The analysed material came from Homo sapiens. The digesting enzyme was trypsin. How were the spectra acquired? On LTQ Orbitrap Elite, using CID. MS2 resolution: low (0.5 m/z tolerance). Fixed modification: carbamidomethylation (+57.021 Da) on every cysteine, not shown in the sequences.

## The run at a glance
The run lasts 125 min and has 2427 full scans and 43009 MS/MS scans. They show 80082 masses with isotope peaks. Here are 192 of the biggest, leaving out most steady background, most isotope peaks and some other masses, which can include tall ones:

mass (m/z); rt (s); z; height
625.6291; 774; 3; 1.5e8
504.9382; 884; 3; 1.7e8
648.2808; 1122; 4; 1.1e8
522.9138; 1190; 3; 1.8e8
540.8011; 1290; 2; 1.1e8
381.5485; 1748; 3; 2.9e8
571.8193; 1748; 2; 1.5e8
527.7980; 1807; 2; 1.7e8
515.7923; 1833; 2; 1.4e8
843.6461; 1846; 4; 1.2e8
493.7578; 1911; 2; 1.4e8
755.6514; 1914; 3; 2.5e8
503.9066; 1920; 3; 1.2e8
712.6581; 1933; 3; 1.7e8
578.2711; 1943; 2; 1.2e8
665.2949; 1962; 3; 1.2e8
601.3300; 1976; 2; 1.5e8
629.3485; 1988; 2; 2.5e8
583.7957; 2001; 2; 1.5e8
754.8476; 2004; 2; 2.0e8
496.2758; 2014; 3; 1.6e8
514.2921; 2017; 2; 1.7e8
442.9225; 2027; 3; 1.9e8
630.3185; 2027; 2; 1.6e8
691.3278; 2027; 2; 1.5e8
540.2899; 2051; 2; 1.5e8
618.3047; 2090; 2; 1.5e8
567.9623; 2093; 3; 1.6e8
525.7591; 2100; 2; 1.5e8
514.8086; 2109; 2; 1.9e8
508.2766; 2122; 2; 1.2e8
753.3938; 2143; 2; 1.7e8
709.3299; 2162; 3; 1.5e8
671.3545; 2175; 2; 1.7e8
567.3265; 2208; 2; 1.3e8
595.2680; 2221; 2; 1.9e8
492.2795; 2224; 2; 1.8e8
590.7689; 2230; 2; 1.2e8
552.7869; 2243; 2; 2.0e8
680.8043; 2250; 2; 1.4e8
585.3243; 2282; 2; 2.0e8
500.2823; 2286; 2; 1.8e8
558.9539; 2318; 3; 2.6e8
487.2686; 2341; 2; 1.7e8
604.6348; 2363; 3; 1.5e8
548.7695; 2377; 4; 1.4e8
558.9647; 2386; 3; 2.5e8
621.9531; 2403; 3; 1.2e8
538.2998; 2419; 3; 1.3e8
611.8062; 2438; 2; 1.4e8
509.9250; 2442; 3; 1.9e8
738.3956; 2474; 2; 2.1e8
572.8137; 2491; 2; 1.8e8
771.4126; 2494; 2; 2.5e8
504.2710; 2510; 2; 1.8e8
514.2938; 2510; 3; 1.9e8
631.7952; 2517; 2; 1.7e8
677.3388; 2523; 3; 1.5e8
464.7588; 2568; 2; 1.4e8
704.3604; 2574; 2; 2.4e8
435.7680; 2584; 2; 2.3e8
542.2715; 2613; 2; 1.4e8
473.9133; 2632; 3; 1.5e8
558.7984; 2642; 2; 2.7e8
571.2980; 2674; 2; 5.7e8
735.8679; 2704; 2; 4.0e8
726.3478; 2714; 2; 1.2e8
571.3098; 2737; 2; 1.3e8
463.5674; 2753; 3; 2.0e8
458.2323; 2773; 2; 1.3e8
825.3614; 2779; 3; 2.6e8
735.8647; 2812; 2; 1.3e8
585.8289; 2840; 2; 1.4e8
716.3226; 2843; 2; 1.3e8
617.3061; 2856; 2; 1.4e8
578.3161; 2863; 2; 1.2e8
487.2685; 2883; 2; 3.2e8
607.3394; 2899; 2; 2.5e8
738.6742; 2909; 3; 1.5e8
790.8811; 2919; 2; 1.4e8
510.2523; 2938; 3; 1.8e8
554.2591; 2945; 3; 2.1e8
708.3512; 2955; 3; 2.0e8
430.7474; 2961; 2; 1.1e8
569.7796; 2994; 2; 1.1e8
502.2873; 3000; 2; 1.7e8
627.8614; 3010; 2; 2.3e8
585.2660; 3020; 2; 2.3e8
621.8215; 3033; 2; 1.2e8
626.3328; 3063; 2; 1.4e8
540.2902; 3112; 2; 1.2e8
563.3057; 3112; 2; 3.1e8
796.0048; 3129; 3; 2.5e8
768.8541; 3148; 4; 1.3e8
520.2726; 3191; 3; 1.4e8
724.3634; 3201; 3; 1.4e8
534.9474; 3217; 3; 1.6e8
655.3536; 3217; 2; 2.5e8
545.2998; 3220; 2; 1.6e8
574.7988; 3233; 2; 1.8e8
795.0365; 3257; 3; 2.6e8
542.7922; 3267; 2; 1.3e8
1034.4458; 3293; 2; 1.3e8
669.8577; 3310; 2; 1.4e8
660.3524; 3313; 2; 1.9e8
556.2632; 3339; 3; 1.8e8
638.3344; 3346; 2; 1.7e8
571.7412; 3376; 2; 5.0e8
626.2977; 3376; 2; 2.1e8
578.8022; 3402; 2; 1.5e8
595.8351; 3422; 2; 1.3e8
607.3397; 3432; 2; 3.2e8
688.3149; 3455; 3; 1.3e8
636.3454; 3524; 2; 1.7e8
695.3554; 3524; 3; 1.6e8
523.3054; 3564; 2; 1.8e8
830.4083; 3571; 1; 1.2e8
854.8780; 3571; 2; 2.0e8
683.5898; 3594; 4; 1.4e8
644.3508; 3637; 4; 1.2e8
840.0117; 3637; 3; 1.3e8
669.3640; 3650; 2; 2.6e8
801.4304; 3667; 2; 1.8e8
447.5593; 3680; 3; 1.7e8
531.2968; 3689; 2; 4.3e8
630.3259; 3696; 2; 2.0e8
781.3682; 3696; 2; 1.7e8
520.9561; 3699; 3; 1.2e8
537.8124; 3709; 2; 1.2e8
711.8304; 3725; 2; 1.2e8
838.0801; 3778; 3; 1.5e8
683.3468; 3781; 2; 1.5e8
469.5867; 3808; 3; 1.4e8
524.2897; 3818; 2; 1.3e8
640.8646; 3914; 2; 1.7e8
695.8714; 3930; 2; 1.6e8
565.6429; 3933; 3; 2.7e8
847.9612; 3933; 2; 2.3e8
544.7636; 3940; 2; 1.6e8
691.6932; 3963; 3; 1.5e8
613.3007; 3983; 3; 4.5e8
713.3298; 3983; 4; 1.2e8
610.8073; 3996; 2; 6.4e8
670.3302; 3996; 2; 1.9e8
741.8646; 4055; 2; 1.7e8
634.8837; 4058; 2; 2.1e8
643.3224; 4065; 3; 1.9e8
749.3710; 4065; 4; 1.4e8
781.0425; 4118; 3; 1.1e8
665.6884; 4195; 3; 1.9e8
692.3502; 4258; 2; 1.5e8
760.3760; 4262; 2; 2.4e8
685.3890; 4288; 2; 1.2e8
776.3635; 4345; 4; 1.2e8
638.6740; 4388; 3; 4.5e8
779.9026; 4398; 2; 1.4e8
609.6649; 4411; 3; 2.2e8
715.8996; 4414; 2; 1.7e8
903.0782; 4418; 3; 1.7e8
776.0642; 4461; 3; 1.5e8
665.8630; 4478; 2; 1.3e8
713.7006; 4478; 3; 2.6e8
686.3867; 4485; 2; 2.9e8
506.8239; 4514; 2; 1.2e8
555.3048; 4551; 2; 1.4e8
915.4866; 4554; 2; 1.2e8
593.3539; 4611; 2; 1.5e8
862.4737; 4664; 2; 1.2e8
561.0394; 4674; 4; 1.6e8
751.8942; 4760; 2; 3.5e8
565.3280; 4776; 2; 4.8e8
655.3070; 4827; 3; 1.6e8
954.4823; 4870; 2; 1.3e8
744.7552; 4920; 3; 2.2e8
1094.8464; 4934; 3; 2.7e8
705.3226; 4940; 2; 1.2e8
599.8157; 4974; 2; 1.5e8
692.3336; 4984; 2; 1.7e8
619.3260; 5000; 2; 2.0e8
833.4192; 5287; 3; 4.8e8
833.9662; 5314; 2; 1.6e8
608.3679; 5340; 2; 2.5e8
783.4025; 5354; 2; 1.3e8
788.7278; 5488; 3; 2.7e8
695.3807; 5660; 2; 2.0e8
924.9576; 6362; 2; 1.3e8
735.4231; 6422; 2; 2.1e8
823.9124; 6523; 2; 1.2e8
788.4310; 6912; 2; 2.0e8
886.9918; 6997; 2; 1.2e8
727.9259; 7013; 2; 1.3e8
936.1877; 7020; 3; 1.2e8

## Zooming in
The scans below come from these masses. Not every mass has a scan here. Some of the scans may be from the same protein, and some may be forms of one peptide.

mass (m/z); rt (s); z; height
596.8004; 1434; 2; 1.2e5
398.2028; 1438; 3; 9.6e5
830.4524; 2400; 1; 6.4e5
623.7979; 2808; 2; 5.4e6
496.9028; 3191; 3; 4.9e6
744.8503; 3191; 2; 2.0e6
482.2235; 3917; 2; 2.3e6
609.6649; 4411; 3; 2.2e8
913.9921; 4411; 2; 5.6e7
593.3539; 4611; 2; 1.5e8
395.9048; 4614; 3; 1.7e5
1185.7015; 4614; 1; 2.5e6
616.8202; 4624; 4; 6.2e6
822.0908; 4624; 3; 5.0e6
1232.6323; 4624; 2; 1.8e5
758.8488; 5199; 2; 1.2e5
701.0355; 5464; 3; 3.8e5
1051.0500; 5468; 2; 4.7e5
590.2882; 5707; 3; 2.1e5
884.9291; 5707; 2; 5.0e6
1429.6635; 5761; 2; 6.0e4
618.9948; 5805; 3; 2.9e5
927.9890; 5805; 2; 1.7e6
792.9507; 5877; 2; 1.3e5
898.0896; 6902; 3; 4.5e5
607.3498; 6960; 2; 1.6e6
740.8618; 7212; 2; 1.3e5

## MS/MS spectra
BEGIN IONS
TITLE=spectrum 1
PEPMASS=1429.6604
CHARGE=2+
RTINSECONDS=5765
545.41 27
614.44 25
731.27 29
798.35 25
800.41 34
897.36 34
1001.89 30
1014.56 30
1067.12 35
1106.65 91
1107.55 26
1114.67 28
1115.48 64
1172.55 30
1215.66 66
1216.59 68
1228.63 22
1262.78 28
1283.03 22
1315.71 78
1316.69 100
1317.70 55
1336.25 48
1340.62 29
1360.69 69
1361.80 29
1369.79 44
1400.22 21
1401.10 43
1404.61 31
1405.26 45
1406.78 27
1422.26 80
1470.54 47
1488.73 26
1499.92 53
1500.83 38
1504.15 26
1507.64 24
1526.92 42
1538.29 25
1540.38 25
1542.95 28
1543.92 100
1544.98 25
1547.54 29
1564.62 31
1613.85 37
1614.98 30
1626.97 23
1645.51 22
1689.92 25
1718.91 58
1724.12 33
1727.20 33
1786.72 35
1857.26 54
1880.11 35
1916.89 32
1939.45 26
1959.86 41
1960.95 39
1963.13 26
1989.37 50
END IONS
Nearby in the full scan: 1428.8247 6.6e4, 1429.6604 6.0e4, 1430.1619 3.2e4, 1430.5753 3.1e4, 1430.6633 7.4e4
Sequence: MGPSSAVPGDSMQLAITGGN[Deamidated]EEGFFTTR
Match confidence: 55%
Other possibilities: other (prob. 45%)
Fragment matches:
1316.69 y12
1215.66 y11
1317.70 y12 isotope
1959.86 y18
1960.95 y18 isotope
1500.83 y14
1613.85 y15
1614.98 y15 isotope
1340.62 b14-H2O
1542.95 b16
1228.63 b13-NH3

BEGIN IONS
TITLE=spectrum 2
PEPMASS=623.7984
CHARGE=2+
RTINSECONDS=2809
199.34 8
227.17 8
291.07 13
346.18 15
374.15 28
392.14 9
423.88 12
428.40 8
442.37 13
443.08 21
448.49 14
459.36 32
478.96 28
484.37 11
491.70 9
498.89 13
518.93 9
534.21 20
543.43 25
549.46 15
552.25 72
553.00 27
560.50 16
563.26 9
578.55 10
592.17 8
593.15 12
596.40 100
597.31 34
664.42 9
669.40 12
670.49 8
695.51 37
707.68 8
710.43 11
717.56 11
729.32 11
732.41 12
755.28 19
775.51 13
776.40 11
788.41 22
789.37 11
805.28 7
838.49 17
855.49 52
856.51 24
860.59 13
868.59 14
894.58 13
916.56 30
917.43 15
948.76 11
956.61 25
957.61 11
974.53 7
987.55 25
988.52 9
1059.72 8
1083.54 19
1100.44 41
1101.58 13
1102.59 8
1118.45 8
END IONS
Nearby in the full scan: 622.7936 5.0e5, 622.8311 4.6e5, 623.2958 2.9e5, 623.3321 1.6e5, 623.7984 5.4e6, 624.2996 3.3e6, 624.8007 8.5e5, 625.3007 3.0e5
Sequence: [Formyl]-DFTCVHQALK
Match confidence: 90%
Fragment matches:
596.40 y5
552.25 b4
855.49 y7
1100.44 b9
695.51 y6
597.31 y5 isotope
459.36 y4
916.56 b7
374.15 b3-H2O
478.96 y8++
987.55 b8
956.61 y8
856.51 y7 isotope
788.41 b6
534.21 b4-H2O
1083.54 b9-NH3
838.49 y7-NH3
917.43 b7 isotope
1101.58 b9 isotope
291.07 b2
442.37 y4-NH3
957.61 y8 isotope
789.37 b6 isotope
988.52 b8 isotope
392.14 b3
428.40 y7++

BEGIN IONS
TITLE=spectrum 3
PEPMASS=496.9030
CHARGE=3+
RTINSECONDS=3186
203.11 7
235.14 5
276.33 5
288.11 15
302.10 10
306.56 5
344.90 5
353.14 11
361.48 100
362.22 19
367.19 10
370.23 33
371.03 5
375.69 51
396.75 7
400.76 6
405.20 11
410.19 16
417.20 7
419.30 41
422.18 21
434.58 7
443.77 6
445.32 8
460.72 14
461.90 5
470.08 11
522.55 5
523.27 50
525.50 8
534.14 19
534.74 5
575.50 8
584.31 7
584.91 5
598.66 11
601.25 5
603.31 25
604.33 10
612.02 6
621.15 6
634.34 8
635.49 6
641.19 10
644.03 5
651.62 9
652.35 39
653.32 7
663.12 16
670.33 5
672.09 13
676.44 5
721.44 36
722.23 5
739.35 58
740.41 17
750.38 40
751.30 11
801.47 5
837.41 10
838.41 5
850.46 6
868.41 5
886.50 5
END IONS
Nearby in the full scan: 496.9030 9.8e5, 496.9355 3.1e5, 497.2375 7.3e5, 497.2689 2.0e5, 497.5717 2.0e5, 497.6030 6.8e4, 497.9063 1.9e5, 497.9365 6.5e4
Sequence: MREWFSETFQK
Match confidence: 99%
Fragment matches:
739.35 y6
375.69 b5++
523.27 y4
419.30 b6++
750.38 b5
652.35 y5
370.23 y6++
603.31 b4
422.18 y3
534.14 b8++
740.41 y6 isotope
410.19 b6-H2O++
288.11 b2
672.09 b10++
405.20 y3-NH3
751.30 b5 isotope
604.33 b4 isotope
837.41 b6
302.10 b4++
634.34 y5-H2O
653.32 y5 isotope
417.20 b3
443.77 y7++
601.25 y9++
838.41 b6 isotope
868.41 y7-H2O
886.50 y7

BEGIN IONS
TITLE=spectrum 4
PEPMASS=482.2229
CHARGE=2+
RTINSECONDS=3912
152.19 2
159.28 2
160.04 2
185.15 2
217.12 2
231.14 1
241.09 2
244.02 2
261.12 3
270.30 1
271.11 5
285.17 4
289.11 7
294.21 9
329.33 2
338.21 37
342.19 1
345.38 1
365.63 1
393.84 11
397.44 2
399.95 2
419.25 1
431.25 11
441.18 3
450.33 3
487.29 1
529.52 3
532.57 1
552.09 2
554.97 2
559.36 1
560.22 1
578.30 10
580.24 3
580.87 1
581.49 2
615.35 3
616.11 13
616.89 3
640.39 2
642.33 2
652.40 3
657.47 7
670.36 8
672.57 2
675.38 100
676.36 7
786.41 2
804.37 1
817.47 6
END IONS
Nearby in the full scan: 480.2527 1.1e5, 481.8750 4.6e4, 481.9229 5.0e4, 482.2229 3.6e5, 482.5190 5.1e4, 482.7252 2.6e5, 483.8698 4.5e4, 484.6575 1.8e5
Sequence: [Formyl]-MEPFHFK
Match confidence: 80%
Other possibilities: other (prob. 20%)
Fragment matches:
675.38 y5
338.21 y5++
431.25 y3
393.84 y6-H2O++
578.30 y4
294.21 y2
670.36 b5
289.11 b2
676.36 y5 isotope
817.47 b6
271.11 b2-H2O
261.12 a2
652.40 b5-H2O
642.33 a5
160.04 b1

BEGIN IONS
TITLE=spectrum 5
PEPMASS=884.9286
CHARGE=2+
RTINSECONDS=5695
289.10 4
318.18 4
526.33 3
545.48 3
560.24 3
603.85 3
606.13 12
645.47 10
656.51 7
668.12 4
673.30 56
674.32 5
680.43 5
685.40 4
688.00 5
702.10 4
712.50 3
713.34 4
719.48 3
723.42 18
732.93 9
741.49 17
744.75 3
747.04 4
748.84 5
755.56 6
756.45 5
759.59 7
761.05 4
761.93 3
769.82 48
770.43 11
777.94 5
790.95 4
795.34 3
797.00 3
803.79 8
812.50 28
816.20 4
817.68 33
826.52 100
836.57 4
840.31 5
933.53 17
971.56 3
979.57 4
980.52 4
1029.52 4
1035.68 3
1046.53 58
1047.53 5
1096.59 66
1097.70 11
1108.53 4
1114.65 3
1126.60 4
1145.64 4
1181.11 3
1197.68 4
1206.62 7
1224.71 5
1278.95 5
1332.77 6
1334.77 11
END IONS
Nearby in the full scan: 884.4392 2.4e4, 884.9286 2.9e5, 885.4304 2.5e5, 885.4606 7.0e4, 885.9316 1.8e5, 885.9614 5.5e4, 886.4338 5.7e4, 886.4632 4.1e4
Sequence: CRDQLPYICQFGIV
Match confidence: 99%
Fragment matches:
826.52 b13++
1096.59 y9
1046.53 b8
673.30 b5
769.82 b12++
817.68 b13-H2O++
723.42 y6
933.53 b7
741.49 b11++
1097.70 y9 isotope
770.43 b6
1334.77 b10
645.47 a5
1206.62 b9
1047.53 b8 isotope
674.32 b5 isotope
836.57 y7
1029.52 b8-NH3
560.24 b4

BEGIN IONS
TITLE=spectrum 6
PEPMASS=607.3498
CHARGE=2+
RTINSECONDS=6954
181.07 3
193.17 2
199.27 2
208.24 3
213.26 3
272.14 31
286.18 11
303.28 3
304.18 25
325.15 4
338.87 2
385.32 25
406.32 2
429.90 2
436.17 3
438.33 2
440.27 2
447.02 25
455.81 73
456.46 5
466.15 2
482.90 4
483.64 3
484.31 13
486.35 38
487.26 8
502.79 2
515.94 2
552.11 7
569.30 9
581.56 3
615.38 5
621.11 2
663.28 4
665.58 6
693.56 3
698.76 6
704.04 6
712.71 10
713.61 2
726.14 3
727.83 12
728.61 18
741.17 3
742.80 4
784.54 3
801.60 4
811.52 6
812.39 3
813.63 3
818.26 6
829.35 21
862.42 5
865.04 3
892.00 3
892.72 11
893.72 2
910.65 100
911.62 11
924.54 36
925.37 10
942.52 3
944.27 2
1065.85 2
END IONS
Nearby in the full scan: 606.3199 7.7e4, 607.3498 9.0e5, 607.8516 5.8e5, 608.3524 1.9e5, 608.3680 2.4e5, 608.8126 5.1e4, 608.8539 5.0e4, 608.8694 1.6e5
Sequence: [Formyl]-FQPTLLTLPR
Match confidence: 80%
Other possibilities: other (prob. 20%)
Fragment matches:
910.65 y8
455.81 y8++
486.35 y4
924.54 b8-H2O
272.14 y2
385.32 y3
304.18 b2
447.02 y8-H2O++
829.35 b7
728.61 b6
484.31 b4-H2O
286.18 b2-H2O
911.62 y8 isotope
892.72 y8-H2O
712.71 y6
925.37 b8-H2O isotope
487.26 y4 isotope
811.52 b7-H2O
615.38 b5
813.63 y7
942.52 b8
581.56 y5-H2O
713.61 y6 isotope

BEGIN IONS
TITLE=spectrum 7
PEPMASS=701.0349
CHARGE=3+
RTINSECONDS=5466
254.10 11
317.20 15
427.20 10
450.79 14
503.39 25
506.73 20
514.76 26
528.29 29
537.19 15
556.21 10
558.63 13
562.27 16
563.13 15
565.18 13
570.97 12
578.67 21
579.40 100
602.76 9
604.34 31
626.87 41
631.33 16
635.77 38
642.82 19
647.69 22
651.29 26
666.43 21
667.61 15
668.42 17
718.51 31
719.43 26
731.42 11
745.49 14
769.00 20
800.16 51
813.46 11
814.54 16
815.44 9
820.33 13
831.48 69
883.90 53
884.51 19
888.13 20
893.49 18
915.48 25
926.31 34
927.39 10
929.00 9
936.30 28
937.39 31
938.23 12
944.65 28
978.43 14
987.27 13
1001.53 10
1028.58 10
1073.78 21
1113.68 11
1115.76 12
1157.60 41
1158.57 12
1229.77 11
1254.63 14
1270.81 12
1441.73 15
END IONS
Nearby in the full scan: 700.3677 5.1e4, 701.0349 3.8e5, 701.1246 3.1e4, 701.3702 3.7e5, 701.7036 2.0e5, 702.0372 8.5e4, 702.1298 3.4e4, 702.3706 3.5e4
Sequence: VLSNNSDANLELINTWVAK
Match confidence: 99%
Fragment matches:
579.40 b11++
831.48 y7
883.90 b16-H2O++
800.16 b15++
1157.60 b11
626.87 b12-H2O++
635.77 b12++
604.34 y5
718.51 y6
528.29 b5
944.65 y8
651.29 y11++
514.76 b10++
503.39 y4
915.48 b9
1073.78 y9
814.54 y7-NH3
317.20 y3
978.43 b18++
1270.81 b12
1158.57 b11 isotope
813.46 y7-H2O
1028.58 b10
1001.53 y18++
815.44 y7-NH3 isotope

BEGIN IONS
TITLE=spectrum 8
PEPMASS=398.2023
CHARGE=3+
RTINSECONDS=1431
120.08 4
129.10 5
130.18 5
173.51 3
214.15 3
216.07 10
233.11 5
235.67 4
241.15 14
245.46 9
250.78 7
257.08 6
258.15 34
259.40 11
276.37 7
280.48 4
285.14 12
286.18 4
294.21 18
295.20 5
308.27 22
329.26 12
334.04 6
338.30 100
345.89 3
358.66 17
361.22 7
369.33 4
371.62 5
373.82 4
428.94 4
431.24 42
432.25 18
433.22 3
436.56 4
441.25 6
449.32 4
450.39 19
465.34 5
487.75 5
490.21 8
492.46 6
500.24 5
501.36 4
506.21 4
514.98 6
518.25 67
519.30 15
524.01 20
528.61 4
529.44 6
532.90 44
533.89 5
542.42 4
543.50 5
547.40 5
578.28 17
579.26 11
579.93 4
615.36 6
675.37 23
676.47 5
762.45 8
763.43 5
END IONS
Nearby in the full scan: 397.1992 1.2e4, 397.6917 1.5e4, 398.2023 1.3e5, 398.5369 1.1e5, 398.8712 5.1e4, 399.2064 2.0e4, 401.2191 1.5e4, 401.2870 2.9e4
Sequence: TRMEPFHFK
Match confidence: 99%
Fragment matches:
338.30 y5++
518.25 b4
431.24 y3
258.15 b2
675.37 y5
308.27 b5++
524.01 b8++
450.39 b7++
294.21 y2
578.28 y4
519.30 b4 isotope
241.15 b2-NH3
216.07 y3++
762.45 b6
361.22 a3
615.36 b5
129.10 y1-H2O
500.24 b4-H2O
763.43 b6 isotope
676.47 y5 isotope
120.08 immonium F

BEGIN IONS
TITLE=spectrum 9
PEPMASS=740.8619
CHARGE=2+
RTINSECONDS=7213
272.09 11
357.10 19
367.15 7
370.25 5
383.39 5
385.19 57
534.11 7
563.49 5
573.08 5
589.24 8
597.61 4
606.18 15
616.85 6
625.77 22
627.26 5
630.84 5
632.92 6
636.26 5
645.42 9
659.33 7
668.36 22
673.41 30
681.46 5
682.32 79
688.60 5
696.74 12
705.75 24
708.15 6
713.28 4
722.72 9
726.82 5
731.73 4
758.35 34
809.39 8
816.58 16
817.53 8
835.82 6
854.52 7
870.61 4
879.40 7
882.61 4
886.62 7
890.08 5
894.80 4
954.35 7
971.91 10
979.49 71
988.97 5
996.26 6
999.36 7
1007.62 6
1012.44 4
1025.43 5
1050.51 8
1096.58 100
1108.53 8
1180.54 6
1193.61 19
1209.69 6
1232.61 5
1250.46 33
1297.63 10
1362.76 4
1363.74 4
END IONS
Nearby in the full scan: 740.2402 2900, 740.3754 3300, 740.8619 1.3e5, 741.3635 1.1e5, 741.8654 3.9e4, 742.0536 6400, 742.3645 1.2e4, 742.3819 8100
Compared with scan 5, this peptide measures about 288.13 Da lighter. Shared peaks include that scan's y9. Shifted by that mass: that scan's b4 to 272.09 (b2 here), b5 to 385.19 (b3 here), b7 to 645.42 (b5 here), b8 to 758.35 (b6 here).
Sequence: [Formyl]-DQLPYICQFGIV
Match confidence: 90%
Fragment matches:
1096.58 y9
385.19 b3
758.35 b6
1250.46 b10
357.10 a3
1193.61 b9
272.09 b2
645.42 b5
367.15 b3-H2O
1209.69 y10
1232.61 b10-H2O
627.26 b5-H2O
1363.74 b11

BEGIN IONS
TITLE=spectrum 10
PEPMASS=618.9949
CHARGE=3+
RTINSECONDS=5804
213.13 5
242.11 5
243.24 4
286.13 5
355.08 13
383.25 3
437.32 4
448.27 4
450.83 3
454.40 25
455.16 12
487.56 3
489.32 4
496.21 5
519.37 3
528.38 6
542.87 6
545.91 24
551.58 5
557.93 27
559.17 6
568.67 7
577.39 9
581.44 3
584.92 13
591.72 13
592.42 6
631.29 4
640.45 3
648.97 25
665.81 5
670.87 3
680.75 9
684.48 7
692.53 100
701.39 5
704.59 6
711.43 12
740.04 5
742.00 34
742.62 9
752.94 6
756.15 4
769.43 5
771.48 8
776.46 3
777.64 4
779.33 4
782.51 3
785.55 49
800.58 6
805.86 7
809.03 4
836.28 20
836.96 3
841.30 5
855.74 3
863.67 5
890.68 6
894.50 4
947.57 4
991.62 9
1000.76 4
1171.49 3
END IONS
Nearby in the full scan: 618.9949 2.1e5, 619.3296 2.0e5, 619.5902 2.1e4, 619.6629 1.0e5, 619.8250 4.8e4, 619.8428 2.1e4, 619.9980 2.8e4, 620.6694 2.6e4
Sequence: [Formyl]-GVTSVSQIFHSPDLAIR
Match confidence: 85%
Other possibilities: other (prob. 15%)
Fragment matches:
692.53 y12++ or b13++
785.55 y14++
742.00 y13++
557.93 y15+++
648.97 y11++
454.40 y4-H2O or b5-H2O
836.28 y15++
355.08 b4-H2O
584.92 y10++
577.39 b11-H2O++
771.48 y7
684.48 y6
800.58 b8
528.38 y9++
542.87 b10++
286.13 b3
947.57 b9
1171.49 b11

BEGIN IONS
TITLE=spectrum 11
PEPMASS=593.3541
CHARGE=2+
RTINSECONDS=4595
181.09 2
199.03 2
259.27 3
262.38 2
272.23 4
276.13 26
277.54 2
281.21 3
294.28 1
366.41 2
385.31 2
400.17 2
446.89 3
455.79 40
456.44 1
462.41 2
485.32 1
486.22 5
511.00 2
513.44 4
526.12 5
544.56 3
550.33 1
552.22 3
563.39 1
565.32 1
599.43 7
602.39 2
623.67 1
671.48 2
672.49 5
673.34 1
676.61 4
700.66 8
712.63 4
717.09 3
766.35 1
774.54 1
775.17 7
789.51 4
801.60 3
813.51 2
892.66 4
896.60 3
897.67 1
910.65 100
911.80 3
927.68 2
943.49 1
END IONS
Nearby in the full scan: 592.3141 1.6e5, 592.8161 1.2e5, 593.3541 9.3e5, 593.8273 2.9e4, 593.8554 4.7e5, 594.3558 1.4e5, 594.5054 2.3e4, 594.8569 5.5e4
Sequence: FQPTLLTLPR
Match confidence: 99%
Fragment matches:
910.65 y8
455.79 y8++
276.13 b2
700.66 b6
599.43 y5
486.22 y4
672.49 a6
272.23 y2
892.66 y8-H2O
712.63 y6
801.60 b7
911.80 y8 isotope
259.27 b2-NH3
896.60 b8-H2O
385.31 y3
813.51 y7

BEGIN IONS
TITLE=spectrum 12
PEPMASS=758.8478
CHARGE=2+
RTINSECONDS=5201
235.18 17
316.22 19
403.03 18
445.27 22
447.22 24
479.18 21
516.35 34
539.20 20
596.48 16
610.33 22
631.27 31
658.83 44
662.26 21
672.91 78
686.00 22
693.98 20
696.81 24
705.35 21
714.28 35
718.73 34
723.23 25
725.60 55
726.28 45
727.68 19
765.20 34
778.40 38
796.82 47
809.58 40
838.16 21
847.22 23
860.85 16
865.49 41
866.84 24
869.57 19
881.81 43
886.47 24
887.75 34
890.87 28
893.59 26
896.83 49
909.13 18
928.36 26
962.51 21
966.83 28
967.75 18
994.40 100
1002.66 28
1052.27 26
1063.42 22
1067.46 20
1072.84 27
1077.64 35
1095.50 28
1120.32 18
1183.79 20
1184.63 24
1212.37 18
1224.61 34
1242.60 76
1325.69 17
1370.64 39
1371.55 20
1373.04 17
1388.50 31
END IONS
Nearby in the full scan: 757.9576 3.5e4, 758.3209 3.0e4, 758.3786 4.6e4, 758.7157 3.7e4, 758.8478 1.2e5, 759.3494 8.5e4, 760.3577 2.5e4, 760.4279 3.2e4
Compared with scan 3, the neutral mass is about 27.99 Da heavier. Recurring here: that scan's y7. Moved by the same mass: scan 3's b2 to 316.22, b3 to 445.27, b4 to 631.27, b5 to 778.40, b6 to 865.49.
Sequence: [Formyl]-MREWFSETFQK
Match confidence: 60%
Other possibilities: other (prob. 40%)
Fragment matches:
994.40 b7
1242.60 b9
865.49 b6
1370.64 b10
778.40 b5
1224.61 b9-H2O
631.27 b4
1095.50 b8
886.47 y7
686.00 b10++
445.27 b3
1067.46 a8
1371.55 b10 isotope
316.22 b2

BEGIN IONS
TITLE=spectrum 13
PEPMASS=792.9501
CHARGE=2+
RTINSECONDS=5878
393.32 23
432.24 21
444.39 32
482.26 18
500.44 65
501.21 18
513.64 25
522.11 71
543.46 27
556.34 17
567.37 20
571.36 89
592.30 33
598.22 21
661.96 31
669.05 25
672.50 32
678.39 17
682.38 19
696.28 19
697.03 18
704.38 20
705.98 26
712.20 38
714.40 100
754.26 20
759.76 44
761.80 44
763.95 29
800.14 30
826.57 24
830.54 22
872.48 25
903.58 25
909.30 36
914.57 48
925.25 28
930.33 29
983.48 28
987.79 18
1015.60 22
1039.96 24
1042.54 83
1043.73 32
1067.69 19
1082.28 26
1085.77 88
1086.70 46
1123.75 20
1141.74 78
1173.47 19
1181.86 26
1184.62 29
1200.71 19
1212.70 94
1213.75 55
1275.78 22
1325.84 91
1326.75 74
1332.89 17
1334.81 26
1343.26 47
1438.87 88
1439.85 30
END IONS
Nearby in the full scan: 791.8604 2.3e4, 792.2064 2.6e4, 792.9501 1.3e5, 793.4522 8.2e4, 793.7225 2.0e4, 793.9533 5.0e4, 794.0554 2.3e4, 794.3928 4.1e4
Sequence: [Formyl]-SRLDTLAQEVALLK
Match confidence: 65%
Other possibilities: S[Formyl]RLDTLAQEVALLK (prob. 20%); other (prob. 15%)
Localization is not certain.
Fragment matches, assuming the first:
714.40 b6
1212.70 b11
1325.84 b12
571.36 b10++
1085.77 y10
1438.87 b13
1042.54 b9
1141.74 b10
1326.75 b12 isotope
500.44 b4
1213.75 b11 isotope
1086.70 y10 isotope
444.39 y4
1043.73 b9 isotope
672.50 y6
1439.85 b13 isotope
543.46 y5
393.32 b7++
1067.69 y10-H2O
1200.71 y11
482.26 b4-H2O

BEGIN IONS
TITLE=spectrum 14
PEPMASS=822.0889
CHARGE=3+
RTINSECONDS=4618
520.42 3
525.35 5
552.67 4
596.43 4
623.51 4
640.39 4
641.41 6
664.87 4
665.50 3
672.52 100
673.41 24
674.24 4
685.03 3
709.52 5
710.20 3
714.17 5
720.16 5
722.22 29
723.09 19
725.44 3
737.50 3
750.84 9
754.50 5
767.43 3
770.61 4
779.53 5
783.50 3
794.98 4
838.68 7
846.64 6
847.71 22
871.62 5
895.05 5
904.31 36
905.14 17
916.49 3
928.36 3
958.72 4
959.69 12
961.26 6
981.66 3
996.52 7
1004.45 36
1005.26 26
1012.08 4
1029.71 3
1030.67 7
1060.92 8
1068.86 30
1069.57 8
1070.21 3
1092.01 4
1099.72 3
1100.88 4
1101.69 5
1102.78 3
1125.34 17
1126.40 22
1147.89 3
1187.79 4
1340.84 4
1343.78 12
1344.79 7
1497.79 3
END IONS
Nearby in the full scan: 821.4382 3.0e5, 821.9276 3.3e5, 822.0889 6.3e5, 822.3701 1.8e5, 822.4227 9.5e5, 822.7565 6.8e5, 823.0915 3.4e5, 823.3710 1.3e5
Sequence: TNLESILSYPKDFTCVHQALK
Match confidence: 99%
Fragment matches:
672.52 b12-H2O++
1004.45 y17++ or b9-NH3
904.31 y15++
1068.86 y18++
722.22 y12++
847.71 y14++
1125.34 y19++
1343.78 b12-H2O
750.84 y19+++
1344.79 b12-H2O isotope
596.43 y5
640.39 b6-H2O

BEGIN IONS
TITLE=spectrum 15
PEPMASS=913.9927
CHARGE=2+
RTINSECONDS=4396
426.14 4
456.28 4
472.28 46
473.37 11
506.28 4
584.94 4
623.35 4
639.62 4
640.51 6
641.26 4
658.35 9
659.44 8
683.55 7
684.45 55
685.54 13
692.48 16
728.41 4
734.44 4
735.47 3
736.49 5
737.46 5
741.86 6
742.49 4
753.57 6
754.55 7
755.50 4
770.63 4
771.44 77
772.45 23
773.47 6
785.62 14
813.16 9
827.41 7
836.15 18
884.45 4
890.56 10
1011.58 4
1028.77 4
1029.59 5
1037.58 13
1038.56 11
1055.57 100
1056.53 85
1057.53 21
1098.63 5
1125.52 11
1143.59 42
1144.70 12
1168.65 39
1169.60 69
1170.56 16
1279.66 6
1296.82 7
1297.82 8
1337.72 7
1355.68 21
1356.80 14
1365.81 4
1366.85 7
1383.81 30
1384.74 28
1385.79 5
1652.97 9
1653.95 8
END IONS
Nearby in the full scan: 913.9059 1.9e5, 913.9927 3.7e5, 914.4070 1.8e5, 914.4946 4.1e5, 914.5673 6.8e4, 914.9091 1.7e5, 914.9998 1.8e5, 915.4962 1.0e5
Compared with scan 10, this peptide measures about 27.99 Da lighter. Recurring here: that scan's y6, y7, y10++, y13++, y14++ and y15++. Moved by the same mass: scan 10's b8 to 772.45, b11 to 1143.59.
Sequence: GVTSVSQIFHSPDLAIR
Match confidence: 99%
Fragment matches:
1055.57 y9
771.44 y7
684.45 y6
472.28 y4
1143.59 b11
1168.65 y10
1383.81 y12
1384.74 y12 isotope
772.45 b8
1355.68 b13
836.15 y15++
692.48 y12++
785.62 y14++
1356.80 b13 isotope
1037.58 y9-H2O
685.54 y6 isotope
1144.70 b11 isotope
1125.52 b11-H2O
473.37 y4 isotope
890.56 y8-H2O
1652.97 b16
1337.72 b13-H2O
1296.82 y11
741.86 y13++
753.57 y7-H2O
1279.66 y11-NH3
773.47 b8 isotope
426.14 b5-H2O
1365.81 y12-H2O
584.94 y10++

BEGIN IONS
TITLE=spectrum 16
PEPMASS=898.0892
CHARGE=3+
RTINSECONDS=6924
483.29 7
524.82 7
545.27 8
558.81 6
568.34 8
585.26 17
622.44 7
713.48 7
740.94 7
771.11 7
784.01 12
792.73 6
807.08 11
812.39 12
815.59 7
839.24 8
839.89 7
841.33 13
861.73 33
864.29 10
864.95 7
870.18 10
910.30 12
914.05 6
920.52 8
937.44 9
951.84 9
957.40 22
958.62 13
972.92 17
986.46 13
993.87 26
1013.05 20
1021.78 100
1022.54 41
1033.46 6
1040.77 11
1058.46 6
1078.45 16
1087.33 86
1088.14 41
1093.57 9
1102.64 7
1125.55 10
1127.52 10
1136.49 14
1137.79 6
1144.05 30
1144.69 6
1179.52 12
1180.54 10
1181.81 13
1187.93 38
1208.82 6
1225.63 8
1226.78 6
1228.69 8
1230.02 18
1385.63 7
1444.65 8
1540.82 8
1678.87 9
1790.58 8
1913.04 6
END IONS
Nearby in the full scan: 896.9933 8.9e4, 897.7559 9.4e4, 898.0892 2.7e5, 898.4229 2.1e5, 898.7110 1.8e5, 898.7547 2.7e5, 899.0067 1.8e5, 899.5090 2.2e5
Sequence: TGCSLMGASVDSTLAFNTYVHFQGK as its M+1 isotope
Match confidence: 60%
Other possibilities: other (prob. 40%)
Fragment matches:
1021.78 y19++
1087.33 y20++
1144.05 y21++
957.40 y17++
807.08 y14++
864.29 y15++ or y24+++
1093.57 y9
914.05 y16++

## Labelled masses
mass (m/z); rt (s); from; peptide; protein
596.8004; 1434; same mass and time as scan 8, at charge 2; TRMEPFHFK; SERPING1
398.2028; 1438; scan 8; TRMEPFHFK; SERPING1
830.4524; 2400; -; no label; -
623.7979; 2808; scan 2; [Formyl]-DFTCVHQALK; SERPING1
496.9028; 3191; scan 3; MREWFSETFQK; APOC1
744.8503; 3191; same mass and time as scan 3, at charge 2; MREWFSETFQK; APOC1
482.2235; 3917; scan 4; [Formyl]-MEPFHFK (uncertain); SERPING1, if the peptide is right
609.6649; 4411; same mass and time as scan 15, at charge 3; GVTSVSQIFHSPDLAIR; SERPING1
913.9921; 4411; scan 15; GVTSVSQIFHSPDLAIR; SERPING1
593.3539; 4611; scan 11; FQPTLLTLPR; SERPING1
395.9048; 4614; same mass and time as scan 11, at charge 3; FQPTLLTLPR; SERPING1
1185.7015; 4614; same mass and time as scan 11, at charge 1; FQPTLLTLPR; SERPING1
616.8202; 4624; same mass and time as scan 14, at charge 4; TNLESILSYPKDFTCVHQALK; SERPING1
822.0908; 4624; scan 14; TNLESILSYPKDFTCVHQALK; SERPING1
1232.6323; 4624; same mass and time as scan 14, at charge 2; TNLESILSYPKDFTCVHQALK; SERPING1
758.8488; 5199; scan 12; [Formyl]-MREWFSETFQK (uncertain); APOC1, if the peptide is right
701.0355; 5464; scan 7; VLSNNSDANLELINTWVAK; SERPING1
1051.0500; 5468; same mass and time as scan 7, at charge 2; VLSNNSDANLELINTWVAK; SERPING1
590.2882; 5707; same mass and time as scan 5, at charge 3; CRDQLPYICQFGIV; CLEC3B
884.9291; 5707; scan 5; CRDQLPYICQFGIV; CLEC3B
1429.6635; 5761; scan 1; MGPSSAVPGDSMQLAITGGN[Deamidated]EEGFFTTR (uncertain); FBLN1, if the peptide is right
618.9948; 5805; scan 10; [Formyl]-GVTSVSQIFHSPDLAIR; SERPING1
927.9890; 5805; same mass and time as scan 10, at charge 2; [Formyl]-GVTSVSQIFHSPDLAIR; SERPING1
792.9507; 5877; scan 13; [Formyl]-SRLDTLAQEVALLK (uncertain); CLEC3B, if the peptide is right
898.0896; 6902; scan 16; TGCSLMGASVDSTLAFNTYVHFQGK as its M+1 isotope (uncertain); AGT, if the peptide is right
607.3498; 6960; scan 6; [Formyl]-FQPTLLTLPR (uncertain); SERPING1, if the peptide is right
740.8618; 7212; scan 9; [Formyl]-DQLPYICQFGIV; CLEC3B

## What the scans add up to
- Scans 2, 7, 8, 10, 11, 14 and 15: 6 peptides of Plasma protease C1 inhibitor (SERPING1, P05155). These scans cover residues 191-211, 217-233, 250-268, 308-316 and 391-400 of its 500 residues. Scans 4 and 6 may belong here too.
- Scans 5 and 9: 2 peptides of Tetranectin (CLEC3B, P05452). These scans cover residues 189-202 of its 202 residues. Scan 13 may belong here too.